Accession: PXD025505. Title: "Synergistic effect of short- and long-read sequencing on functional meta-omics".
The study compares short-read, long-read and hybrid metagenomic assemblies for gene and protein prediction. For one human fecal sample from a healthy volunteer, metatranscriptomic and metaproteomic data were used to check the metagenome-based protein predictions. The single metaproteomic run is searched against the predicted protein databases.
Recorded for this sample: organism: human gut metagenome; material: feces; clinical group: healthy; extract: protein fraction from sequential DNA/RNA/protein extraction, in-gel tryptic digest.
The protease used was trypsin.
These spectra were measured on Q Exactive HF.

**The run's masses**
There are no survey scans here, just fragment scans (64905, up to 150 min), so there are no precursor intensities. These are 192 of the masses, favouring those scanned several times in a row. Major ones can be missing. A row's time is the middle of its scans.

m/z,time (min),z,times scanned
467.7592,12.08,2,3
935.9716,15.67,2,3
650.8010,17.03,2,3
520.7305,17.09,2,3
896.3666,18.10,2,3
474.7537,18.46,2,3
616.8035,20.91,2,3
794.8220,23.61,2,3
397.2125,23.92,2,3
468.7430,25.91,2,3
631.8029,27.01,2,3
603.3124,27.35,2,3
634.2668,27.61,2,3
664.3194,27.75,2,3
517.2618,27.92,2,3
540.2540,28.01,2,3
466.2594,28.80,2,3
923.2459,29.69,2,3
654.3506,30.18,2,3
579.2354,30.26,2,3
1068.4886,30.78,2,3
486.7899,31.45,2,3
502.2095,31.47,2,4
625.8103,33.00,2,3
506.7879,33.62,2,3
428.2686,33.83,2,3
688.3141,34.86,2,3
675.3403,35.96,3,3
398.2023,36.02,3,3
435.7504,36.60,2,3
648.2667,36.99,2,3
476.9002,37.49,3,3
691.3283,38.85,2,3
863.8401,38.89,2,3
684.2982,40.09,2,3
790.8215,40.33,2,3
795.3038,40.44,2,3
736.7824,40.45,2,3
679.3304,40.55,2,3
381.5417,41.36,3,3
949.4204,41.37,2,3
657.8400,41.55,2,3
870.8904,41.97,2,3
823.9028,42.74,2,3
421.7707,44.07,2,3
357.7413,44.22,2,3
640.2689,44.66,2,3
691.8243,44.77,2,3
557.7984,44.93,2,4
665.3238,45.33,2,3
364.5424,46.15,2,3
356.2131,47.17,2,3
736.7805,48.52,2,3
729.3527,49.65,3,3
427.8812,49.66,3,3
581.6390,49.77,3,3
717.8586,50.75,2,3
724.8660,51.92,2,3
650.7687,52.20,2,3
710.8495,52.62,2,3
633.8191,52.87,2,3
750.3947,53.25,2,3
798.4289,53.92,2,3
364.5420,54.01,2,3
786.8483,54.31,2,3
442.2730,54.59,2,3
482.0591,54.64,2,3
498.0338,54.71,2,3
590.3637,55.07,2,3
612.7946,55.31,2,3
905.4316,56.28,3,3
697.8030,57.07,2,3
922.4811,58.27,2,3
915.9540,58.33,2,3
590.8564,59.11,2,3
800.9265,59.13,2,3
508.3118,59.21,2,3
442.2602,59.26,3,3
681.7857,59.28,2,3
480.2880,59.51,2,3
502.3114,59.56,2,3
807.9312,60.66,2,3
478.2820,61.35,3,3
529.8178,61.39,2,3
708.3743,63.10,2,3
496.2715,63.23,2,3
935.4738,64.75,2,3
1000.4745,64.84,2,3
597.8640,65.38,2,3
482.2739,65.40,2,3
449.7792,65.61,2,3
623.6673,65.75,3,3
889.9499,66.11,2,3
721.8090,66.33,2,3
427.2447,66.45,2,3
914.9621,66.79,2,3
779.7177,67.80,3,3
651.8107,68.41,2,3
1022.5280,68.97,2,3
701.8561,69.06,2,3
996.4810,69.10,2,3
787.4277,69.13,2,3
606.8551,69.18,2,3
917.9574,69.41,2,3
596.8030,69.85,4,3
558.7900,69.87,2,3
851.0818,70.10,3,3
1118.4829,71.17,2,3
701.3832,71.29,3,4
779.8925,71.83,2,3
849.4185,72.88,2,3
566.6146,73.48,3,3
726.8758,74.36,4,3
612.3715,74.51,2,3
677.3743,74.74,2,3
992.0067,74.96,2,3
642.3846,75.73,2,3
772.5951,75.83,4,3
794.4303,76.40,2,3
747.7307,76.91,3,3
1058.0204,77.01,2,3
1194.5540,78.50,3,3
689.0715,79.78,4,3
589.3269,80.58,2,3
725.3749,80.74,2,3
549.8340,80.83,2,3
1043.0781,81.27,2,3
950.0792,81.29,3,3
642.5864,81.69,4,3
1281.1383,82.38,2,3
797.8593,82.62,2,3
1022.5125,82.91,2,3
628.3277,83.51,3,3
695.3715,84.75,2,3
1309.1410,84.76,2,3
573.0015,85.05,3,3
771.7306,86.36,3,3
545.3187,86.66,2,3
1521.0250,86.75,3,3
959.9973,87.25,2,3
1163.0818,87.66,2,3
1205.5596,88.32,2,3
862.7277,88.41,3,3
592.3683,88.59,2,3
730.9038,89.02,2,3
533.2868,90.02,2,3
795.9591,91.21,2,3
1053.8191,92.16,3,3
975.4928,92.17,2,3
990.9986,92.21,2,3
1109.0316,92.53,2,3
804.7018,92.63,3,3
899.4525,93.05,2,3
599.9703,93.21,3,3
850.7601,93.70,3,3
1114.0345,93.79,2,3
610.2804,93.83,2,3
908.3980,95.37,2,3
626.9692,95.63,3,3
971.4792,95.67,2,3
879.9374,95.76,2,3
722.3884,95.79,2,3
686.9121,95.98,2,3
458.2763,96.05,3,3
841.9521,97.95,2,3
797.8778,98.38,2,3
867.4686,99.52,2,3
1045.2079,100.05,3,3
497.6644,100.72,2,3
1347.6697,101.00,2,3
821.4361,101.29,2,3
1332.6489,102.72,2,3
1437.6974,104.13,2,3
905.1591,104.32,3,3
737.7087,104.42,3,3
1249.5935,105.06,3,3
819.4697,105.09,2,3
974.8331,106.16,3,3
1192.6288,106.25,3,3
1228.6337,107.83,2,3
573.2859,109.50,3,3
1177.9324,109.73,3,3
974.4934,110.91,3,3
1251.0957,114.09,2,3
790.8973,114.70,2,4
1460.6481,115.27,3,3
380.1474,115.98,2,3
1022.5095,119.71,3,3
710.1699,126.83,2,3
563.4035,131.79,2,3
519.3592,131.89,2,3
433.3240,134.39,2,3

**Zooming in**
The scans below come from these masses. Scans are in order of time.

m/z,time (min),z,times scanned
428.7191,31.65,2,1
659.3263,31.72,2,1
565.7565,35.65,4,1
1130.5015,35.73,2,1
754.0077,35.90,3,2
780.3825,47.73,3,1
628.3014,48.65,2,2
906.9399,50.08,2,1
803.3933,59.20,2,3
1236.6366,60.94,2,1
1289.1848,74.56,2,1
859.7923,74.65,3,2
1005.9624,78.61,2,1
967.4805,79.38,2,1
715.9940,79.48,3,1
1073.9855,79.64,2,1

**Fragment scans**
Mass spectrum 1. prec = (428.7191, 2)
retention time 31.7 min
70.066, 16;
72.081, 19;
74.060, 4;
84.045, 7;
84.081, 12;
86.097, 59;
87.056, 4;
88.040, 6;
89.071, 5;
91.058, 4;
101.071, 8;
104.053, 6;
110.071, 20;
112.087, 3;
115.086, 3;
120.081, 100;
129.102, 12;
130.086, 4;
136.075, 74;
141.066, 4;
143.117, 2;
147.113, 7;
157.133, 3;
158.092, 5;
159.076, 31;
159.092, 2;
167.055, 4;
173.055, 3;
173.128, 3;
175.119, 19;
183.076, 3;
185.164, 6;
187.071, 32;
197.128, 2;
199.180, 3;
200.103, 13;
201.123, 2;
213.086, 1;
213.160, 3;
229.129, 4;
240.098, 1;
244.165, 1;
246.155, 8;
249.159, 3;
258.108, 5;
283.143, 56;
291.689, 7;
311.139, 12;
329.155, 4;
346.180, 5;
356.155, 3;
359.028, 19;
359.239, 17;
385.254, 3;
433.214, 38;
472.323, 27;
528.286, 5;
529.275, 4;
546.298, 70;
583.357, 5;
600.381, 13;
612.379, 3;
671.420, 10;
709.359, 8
Rank 1: FYLSNGR, fairly high, 95%
Peak identities:
mz,ion
86.097,L/I immonium
87.056,N immonium
112.087,R-NH3 immonium
120.081,F immonium
136.075,Y immonium
158.092,y1-NH3+
173.128,int LS-CO
175.119,y1+
201.123,int LS
283.143,a2+
311.139,b2+
329.155,y3-NH3+
346.180,y3+
433.214,y4+
528.286,y5-H2O+
529.275,y5-NH3+
546.298,y5+
709.359,y6+

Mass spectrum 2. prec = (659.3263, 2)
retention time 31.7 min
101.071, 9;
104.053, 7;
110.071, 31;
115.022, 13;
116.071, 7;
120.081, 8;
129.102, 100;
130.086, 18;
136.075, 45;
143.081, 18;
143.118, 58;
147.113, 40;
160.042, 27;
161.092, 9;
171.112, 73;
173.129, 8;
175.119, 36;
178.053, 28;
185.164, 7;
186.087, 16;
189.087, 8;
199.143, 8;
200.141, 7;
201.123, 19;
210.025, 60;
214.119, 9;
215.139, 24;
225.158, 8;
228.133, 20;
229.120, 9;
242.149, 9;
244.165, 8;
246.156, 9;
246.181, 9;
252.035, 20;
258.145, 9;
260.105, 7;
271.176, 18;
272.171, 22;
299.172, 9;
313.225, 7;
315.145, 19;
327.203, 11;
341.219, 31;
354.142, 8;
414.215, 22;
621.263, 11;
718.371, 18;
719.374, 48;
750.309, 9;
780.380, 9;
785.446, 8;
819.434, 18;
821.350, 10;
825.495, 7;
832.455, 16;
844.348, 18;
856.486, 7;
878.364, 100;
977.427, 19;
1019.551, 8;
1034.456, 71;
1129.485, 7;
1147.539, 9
Rank 1: AVIGVGAENC(+71.04)ADK, medium, 70%; another sequence or form, very low, 30%
Peak identities:
mz,ion
129.102,y1-H2O+
130.086,y1-NH3+
143.118,a2+
147.113,y1+
171.112,b2+
214.119,int GVG
228.133,int VGA
313.225,a4+
327.203,int IGVG
341.219,b4+
621.263,y5+
750.309,y6+
821.350,y7+
878.364,y8+
977.427,y9+
1034.456,y10+
1147.539,y11+

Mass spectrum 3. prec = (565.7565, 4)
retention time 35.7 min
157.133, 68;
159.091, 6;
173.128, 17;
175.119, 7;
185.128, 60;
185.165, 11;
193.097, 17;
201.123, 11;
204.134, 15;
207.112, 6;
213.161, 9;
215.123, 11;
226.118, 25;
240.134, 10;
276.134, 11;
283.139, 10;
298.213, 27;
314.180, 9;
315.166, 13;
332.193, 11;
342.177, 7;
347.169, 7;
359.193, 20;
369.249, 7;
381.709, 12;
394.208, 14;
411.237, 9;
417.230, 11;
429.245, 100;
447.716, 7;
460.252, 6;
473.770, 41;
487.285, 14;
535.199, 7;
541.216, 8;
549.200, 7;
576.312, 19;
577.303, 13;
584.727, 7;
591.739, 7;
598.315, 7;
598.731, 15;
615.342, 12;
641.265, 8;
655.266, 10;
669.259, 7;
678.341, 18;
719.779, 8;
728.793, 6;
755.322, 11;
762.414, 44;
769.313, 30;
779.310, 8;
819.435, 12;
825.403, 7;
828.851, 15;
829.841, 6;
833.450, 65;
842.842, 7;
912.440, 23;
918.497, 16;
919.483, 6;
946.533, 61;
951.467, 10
Rank 1: VTGC(+57.02)NTEHHC(+57.02)IGGGGFFPQGK, fairly high, 90%
Peak identities:
mz,ion
173.128,a2+
201.123,b2+
204.134,y2+
215.123,y4++
240.134,b3-H2O+
283.139,int PQG
314.180,y3-H2O+
315.166,y3-NH3+
332.193,y3+
411.237,y4-H2O+
429.245,y4+
576.312,y5+
598.731,b10++
655.266,b11++
769.313,b15++
842.842,b16++
951.467,y10+

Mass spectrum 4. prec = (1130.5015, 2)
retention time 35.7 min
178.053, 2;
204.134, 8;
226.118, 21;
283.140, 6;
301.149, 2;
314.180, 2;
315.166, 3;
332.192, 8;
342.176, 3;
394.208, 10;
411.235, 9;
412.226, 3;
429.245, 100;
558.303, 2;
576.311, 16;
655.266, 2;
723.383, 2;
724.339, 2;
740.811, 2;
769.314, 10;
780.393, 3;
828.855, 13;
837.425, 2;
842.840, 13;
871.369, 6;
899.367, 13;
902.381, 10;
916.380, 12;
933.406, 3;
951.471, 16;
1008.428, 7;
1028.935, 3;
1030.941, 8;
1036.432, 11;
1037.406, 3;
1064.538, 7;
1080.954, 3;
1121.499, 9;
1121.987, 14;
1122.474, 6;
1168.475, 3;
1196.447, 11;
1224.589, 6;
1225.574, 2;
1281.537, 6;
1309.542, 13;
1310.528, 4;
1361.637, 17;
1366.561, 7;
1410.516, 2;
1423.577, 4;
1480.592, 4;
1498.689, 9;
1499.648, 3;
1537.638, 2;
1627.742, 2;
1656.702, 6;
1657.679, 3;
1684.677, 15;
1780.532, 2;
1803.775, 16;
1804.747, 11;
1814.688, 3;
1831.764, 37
The same neutral mass as scan 3, at another charge and at about the same time. Shared peaks include that scan's b11++, b15++, b16++, y2+, y3+, y4+, y5+ and y10+.
Rank 1: VTGC(+57.02)NTEHHC(+57.02)IGGGGFFPQGK, high, 99%
Peak identities:
mz,ion
204.134,y2+
226.118,int PQ
283.140,int PQG
314.180,y3-H2O+
315.166,y3-NH3+
332.192,y3+
411.235,y4-H2O+
412.226,y4-NH3+
429.245,y4+
576.311,y5+
655.266,b11++
723.383,y6+
740.811,b14++
769.314,b15++
780.393,y7+
837.425,y8+
842.840,b16++
871.369,a8+
899.367,b8+
916.380,b17++
951.471,y10+
1008.428,a9+
1028.935,b19++
1036.432,b9+
1064.538,y11+
1080.954,y20++
1121.499,parent-H2O++
1121.987,parent-NH3++
1196.447,b10+
1224.589,y12+
1281.537,a11+
1309.542,b11+
1361.637,y13+
1366.561,b12+
1423.577,b13+
1480.592,b14+
1498.689,y14+
1537.638,b15+
1627.742,y15+
1656.702,a16+
1684.677,b16+
1803.775,a17+
1831.764,b17+

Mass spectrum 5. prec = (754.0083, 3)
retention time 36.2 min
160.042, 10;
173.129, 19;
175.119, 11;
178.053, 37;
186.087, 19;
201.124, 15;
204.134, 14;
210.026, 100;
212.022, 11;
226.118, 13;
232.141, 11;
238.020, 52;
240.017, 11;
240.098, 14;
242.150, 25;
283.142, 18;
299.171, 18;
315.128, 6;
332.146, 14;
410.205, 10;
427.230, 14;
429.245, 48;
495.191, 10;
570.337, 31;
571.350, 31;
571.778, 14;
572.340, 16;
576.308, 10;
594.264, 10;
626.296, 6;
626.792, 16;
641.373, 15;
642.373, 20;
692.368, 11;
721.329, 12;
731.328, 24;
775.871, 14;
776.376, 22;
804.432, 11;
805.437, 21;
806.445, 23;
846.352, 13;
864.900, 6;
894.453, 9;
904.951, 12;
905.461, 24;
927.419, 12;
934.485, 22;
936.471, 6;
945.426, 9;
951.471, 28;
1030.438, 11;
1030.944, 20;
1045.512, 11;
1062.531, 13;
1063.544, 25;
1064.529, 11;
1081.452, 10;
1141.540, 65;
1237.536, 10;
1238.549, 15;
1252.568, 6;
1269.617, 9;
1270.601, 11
The same neutral mass as scan 3, at another charge. The peaks in common include scan 3's b2+, y2+, y4+, y5+ and y10+.
Rank 1: VTGC(+57.02)NTEHHC(+57.02)IGGGGFFPQGK, fairly high, 90%
Peak identities:
mz,ion
173.129,a2+
201.124,b2+
204.134,y2+
429.245,y4+
576.308,y5+
864.900,y16++
894.453,y9+
951.471,y10+
1030.438,y19++
1030.944,y19++ M+1

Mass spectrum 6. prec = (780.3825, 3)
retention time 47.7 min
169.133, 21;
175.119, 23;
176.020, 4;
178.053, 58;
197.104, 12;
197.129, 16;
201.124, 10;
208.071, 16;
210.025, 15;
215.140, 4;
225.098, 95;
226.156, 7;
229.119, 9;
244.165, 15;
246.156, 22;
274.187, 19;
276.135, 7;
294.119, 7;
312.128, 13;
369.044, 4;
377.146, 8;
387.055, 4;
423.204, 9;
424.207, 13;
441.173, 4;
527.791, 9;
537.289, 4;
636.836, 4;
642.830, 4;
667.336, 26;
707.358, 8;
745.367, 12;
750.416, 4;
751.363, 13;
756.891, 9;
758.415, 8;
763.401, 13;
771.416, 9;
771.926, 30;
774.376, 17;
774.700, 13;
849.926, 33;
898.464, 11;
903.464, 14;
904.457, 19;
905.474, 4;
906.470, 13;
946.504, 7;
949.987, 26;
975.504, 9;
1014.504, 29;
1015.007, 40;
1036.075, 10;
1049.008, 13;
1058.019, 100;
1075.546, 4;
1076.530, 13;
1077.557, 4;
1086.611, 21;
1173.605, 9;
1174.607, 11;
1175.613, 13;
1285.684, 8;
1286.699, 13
Rank 1: SHSESIWVETERPISPEEAR, high, 99%
Peak identities:
mz,ion
175.119,y1+
197.104,a2+
201.124,int SI
225.098,b2+
229.119,int VE
246.156,y2+
294.119,b3-H2O+
312.128,b3+
441.173,b4+
527.791,y9++
642.830,y11++
707.358,y12++
756.891,y13++
774.376,parent-H2O+++
774.700,parent-NH3+++
849.926,y14++
898.464,y8+
906.470,y15++
949.987,y16++
1014.504,y17++
1015.007,y17++ M+1
1049.008,y18-H2O++
1058.019,y18++

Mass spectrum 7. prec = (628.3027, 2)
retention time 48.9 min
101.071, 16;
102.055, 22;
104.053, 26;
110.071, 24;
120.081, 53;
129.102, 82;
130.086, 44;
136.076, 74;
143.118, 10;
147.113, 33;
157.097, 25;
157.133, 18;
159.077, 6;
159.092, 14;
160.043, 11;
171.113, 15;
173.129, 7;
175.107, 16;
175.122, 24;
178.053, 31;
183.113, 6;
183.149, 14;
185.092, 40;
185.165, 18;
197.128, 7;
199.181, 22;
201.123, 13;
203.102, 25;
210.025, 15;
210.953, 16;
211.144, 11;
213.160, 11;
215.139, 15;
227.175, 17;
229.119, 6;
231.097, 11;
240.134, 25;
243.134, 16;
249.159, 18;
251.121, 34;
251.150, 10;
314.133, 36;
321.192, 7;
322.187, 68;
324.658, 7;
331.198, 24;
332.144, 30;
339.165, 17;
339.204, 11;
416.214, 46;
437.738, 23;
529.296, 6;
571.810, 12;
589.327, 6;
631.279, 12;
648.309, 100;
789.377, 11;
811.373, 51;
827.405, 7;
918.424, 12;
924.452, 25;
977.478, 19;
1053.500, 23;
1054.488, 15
Rank 1: TTQ(+0.98)LYPNDFR, high, 99%
Peak identities:
mz,ion
120.081,F immonium
136.076,Y immonium
175.107,a2+
185.092,b2-H2O+
203.102,b2+
314.133,b3-H2O+
322.187,y2+
324.658,y5++
332.144,b3+
631.279,y5-NH3+
648.309,y5+
811.373,y6+
924.452,y7+
1053.500,y8+

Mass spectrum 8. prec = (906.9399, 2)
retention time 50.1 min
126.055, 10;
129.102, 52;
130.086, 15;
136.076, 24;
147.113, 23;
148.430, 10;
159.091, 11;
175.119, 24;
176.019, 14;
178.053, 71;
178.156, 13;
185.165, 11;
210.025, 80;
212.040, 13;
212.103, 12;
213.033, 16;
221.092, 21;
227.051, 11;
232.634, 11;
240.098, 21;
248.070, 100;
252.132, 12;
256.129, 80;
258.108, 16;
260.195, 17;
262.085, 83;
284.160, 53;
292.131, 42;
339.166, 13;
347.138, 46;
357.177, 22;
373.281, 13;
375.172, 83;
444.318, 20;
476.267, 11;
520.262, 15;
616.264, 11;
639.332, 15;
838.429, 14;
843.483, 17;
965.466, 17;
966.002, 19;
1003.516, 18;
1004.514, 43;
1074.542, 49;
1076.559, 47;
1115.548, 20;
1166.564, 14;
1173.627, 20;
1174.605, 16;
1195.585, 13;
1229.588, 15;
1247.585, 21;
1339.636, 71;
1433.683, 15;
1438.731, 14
Rank 1: TC(+57.02)LVSGSGNVAQYTVEK, high, 99%
Peak identities:
mz,ion
129.102,y1-H2O+
130.086,y1-NH3+
136.076,Y immonium
147.113,y1+
262.085,b2+
375.172,b3+
476.267,y4+
639.332,y5+
838.429,y7+
1195.585,y11+
1339.636,y13+
1438.731,y14+

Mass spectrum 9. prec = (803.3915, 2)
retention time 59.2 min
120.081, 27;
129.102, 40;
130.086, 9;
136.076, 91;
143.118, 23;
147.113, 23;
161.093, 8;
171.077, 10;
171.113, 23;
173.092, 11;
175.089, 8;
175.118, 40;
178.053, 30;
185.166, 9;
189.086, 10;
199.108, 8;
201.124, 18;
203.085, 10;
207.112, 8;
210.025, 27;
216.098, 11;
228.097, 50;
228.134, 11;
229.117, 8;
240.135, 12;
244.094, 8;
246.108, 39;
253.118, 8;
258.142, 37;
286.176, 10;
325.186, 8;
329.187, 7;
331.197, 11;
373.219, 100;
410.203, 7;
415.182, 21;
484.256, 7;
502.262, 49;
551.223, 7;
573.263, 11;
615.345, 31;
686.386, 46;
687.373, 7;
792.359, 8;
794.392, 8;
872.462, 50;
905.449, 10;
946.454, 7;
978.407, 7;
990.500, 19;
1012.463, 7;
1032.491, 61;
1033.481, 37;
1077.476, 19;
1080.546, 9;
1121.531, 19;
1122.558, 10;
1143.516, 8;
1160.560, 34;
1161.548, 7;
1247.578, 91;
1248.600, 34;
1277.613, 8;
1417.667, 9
Rank 1: TSGLSQC(+57.02)WALEPTR, high, 99%
Peak identities:
mz,ion
143.118,int GL-CO
161.093,a2+
171.077,b2-H2O+
171.113,int GL
175.118,y1+
189.086,b2+
199.108,int PT
201.124,int LS
216.098,int SQ
228.097,b3-H2O+
240.135,int SGL-H2O
246.108,b3+
258.142,int SGL
373.219,y3+
484.256,y4-H2O+
502.262,y4+
615.345,y5+
686.386,y6+
872.462,y7+
1032.491,y8+
1143.516,y9-NH3+
1160.560,y9+
1247.578,y10+

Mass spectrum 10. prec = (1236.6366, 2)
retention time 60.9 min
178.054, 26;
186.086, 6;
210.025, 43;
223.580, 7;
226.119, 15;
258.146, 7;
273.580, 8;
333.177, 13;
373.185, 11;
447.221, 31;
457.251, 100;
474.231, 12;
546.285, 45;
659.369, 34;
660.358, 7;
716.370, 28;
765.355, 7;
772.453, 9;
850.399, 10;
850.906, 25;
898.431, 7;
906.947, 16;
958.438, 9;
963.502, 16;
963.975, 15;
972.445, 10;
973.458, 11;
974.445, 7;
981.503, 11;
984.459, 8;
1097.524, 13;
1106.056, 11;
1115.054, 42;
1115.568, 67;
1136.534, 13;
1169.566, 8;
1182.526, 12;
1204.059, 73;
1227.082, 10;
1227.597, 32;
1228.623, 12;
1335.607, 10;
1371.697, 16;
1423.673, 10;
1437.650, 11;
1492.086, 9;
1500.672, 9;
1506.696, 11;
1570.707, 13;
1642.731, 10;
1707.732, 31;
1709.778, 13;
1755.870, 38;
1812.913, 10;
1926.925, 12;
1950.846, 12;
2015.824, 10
Rank 1: NKPQFTPHVDTGDYVIIVNADK isolated at M+1, fairly high, 90%
Peak identities:
mz,ion
226.119,b2-NH3+
333.177,y3+
373.185,int PQF
447.221,y4+
474.231,int PQFT
546.285,y5+
659.369,y6+
716.370,b6+
772.453,y7+
850.399,b15++
850.906,b15++ M+1
898.431,b16-NH3++
906.947,b16++
963.502,b17++
1106.056,y20-H2O++
1115.054,y20++
1227.597,parent-NH3++
1437.650,b13+
1755.870,y16+
1812.913,b16+

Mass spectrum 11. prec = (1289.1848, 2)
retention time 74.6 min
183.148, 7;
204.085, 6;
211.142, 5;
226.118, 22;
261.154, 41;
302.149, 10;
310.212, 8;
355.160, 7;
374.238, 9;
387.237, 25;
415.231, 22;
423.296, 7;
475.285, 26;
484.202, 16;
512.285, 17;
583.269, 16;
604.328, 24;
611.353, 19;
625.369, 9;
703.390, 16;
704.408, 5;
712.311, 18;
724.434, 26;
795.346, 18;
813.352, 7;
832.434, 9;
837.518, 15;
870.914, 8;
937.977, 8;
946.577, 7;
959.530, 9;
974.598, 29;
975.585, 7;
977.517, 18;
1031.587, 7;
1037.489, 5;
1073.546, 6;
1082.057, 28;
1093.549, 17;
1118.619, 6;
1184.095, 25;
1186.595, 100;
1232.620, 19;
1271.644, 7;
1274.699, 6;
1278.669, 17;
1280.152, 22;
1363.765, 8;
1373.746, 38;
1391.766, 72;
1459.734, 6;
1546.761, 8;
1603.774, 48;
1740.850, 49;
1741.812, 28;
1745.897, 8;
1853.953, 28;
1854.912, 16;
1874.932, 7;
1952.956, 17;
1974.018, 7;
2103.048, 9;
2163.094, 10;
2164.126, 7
Rank 1: LPGFPIVLHGSSSVPQEEVETINK, high, 99%
Peak identities:
mz,ion
183.148,a2+
211.142,b2+
226.118,int PQ
261.154,y2+
302.149,int PGF
310.212,int PIV
355.160,int PQE
374.238,y3+
387.237,a4+
415.231,b4+
423.296,int PIVL
475.285,y4+
484.202,int PQEE
512.285,b5+
583.269,int PQEEV
604.328,y5+
611.353,int PGFPIV
625.369,b6+
703.390,y6+
712.311,int PQEEVE
724.434,b7+
832.434,y7+
837.518,b8+
870.914,y16++
937.977,b18++
946.577,a9+
974.598,b9+
1031.587,b10+
1073.546,y20-NH3++
1082.057,y20++
1093.549,b21-H2O++
1118.619,b11+
1184.095,y22++
1186.595,y10+
1232.620,y23++
1274.699,b13-H2O+
1280.152,parent-H2O++
1363.765,a14+
1373.746,b14-H2O+
1391.766,b14+
1459.734,y13+
1546.761,y14+
1603.774,y15+
1740.850,y16+
1745.897,b17+
1853.953,y17+
1874.932,b18+
1952.956,y18+
1974.018,b19+
2103.048,b20+
2163.094,y20+

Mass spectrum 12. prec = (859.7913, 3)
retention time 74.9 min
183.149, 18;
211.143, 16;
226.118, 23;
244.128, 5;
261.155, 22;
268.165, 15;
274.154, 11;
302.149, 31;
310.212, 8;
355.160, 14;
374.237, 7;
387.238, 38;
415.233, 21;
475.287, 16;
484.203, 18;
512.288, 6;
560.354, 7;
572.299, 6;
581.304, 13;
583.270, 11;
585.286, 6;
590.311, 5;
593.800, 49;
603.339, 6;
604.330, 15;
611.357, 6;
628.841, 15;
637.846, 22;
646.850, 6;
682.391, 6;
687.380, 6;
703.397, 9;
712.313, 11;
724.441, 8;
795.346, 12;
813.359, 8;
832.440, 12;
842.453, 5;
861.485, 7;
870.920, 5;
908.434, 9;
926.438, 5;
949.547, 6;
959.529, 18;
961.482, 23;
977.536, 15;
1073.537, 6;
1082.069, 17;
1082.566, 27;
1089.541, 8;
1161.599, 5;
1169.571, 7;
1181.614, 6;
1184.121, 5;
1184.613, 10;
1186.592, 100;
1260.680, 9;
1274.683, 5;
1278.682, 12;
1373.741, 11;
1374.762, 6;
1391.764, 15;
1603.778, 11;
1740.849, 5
Same neutral mass as scan 11, in a different charge state and at about the same time. Shared peaks include that scan's y6+, y7+, y10+, y15+, y16+, y16++, y20++ and y22++.
Rank 1: LPGFPIVLHGSSSVPQEEVETINK, high, 99%
Peak identities:
mz,ion
183.149,a2+
211.143,b2+
226.118,int PQ
244.128,y2-NH3+
261.155,y2+
268.165,b3+
302.149,int PGF
310.212,int PIV
355.160,int PQE
374.237,y3+
387.238,a4+
415.233,b4+
475.287,y4+
484.203,int PQEE
512.288,b5+
560.354,int PIVLH
583.270,int PQEEV
585.286,y10-NH3++
593.800,y10++
603.339,b12++
604.330,y5+
611.357,int PGFPIV
637.846,b13-H2O++
646.850,b13++
687.380,b14-H2O++
703.397,y6+
712.313,int PQEEVE
724.441,b7+
832.440,y7+
870.920,y16++
961.482,y8+
1082.069,y20++
1082.566,y20++ M+1
1089.541,y9+
1169.571,y10-NH3+
1184.121,y22++
1184.613,y22++ M+1
1186.592,y10+
1274.683,b13-H2O+
1391.764,b14+
1603.778,y15+
1740.849,y16+

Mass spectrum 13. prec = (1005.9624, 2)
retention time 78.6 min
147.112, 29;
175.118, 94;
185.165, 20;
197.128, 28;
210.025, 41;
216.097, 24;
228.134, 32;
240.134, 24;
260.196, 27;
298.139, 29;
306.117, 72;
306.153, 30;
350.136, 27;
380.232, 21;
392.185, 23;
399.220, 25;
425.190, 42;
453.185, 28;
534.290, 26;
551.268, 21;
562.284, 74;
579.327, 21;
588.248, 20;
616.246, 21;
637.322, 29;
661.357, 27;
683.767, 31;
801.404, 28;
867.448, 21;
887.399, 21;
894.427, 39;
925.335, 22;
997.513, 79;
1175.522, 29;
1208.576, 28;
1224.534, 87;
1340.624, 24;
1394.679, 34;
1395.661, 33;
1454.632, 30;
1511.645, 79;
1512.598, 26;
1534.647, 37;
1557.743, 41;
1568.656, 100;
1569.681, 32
Rank 1: INSGAGGTESQDWASMLMR, fairly high, 90%
Peak identities:
mz,ion
175.118,y1+
216.097,int SGA
228.134,b2+
298.139,b3-NH3+
306.153,y2+
637.322,y5+
894.427,y7+
1224.534,y10+
1454.632,y12+
1511.645,y13+
1568.656,y14+

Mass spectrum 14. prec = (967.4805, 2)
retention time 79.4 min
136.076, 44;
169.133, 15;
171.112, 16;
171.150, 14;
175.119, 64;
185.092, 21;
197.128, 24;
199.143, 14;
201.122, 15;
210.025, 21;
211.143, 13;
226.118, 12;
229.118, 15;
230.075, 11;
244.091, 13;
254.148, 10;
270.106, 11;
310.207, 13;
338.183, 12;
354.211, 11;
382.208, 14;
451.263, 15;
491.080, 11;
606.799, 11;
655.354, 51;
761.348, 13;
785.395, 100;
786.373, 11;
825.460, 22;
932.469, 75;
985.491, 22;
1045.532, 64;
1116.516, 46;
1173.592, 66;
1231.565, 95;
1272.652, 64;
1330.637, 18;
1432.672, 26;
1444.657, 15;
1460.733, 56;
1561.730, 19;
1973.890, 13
Rank 1: AVTTEC(+57.02)VQLFGGYGYIR, high, 99%
Peak identities:
mz,ion
136.076,Y immonium
171.112,b2+
175.119,y1+
201.122,int VT
254.148,b3-H2O+
451.263,y3+
761.348,b7+
785.395,y7+
932.469,y8+
1045.532,y9+
1173.592,y10+
1272.652,y11+
1432.672,y12+
1561.730,y13+

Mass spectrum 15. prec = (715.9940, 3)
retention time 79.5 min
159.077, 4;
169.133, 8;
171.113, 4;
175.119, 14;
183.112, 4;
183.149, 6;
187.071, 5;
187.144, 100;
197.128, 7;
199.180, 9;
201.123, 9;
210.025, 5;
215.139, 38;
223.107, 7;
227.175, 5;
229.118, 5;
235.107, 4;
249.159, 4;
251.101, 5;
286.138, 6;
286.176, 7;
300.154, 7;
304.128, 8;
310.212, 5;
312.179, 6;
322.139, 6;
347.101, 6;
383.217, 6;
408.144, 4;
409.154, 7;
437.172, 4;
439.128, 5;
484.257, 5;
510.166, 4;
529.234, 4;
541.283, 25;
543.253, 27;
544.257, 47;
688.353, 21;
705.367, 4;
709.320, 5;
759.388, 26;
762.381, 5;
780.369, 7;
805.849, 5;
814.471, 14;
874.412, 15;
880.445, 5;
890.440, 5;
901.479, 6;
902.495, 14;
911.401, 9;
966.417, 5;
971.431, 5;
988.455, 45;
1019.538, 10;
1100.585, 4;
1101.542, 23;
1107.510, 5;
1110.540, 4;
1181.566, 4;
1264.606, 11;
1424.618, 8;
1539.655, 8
Rank 1: TLASYADC(+57.02)YINDAFGTAHR, high, 99%
Peak identities:
mz,ion
159.077,int AS
175.119,y1+
187.071,int AD
187.144,a2+
197.128,b2-H2O+
215.139,b2+
223.107,int SY-CO
235.107,int YA
251.101,int SY
286.176,b3+
304.128,int ASY-H2O
312.179,y2+
322.139,int ASY
347.101,int ADC(+57.02)
383.217,y3+
439.128,int DC(+57.02)Y
484.257,y4+
510.166,int YADC(+57.02)
541.283,y5+
688.353,y6+
759.388,y7+
805.849,y14++
874.412,y8+
966.417,y17++
971.431,y9-NH3+
988.455,y9+
1101.542,y10+
1264.606,y11+
1424.618,y12+
1539.655,y13+

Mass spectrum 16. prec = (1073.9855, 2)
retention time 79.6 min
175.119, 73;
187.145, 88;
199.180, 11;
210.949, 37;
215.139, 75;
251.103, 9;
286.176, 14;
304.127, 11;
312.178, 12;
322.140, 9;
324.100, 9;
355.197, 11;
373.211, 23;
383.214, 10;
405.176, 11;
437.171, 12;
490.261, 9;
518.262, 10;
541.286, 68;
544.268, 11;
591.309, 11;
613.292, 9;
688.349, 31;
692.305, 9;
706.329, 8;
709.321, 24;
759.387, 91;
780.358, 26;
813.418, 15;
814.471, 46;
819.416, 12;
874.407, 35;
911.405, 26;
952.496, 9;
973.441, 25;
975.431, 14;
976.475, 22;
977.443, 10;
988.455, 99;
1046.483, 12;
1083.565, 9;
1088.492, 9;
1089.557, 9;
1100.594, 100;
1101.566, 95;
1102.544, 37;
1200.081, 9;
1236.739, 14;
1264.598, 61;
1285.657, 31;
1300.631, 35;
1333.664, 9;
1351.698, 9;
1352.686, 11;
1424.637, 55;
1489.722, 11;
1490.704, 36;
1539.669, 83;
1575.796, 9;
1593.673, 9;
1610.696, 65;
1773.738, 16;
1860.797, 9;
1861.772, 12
Rank 1: TLASYADC(+57.02)YINDAFGTAHR isolated at M+1, high, 99%
Peak identities:
mz,ion
175.119,y1+
187.145,a2+
215.139,b2+
251.103,int SY
286.176,b3+
304.127,int ASY-H2O
312.178,y2+
322.140,int ASY
324.100,int C(+57.02)Y
355.197,b4-H2O+
373.211,b4+
383.214,y3+
518.262,b5-H2O+
541.286,y5+
688.349,y6+
759.387,y7+
874.407,y8+
977.443,b18-H2O++
988.455,y9+
1264.598,y11+
1424.637,y12+
1539.669,y13+
1593.673,y14-NH3+
1610.696,y14+
1773.738,y15+
1860.797,y16+

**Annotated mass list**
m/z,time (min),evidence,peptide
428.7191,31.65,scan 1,FYLSNGR
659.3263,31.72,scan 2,AVIGVGAENC(+71.04)ADK (uncertain)
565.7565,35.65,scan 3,VTGC(+57.02)NTEHHC(+57.02)IGGGGFFPQGK
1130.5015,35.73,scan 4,VTGC(+57.02)NTEHHC(+57.02)IGGGGFFPQGK
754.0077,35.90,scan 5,VTGC(+57.02)NTEHHC(+57.02)IGGGGFFPQGK
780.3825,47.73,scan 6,SHSESIWVETERPISPEEAR
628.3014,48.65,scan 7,TTQ(+0.98)LYPNDFR
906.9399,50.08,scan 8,TC(+57.02)LVSGSGNVAQYTVEK
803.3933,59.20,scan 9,TSGLSQC(+57.02)WALEPTR
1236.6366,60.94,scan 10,NKPQFTPHVDTGDYVIIVNADK isolated at M+1
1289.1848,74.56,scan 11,LPGFPIVLHGSSSVPQEEVETINK
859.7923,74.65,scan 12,LPGFPIVLHGSSSVPQEEVETINK
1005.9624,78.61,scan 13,INSGAGGTESQDWASMLMR
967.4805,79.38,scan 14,AVTTEC(+57.02)VQLFGGYGYIR
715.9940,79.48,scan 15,TLASYADC(+57.02)YINDAFGTAHR
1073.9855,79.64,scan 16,TLASYADC(+57.02)YINDAFGTAHR isolated at M+1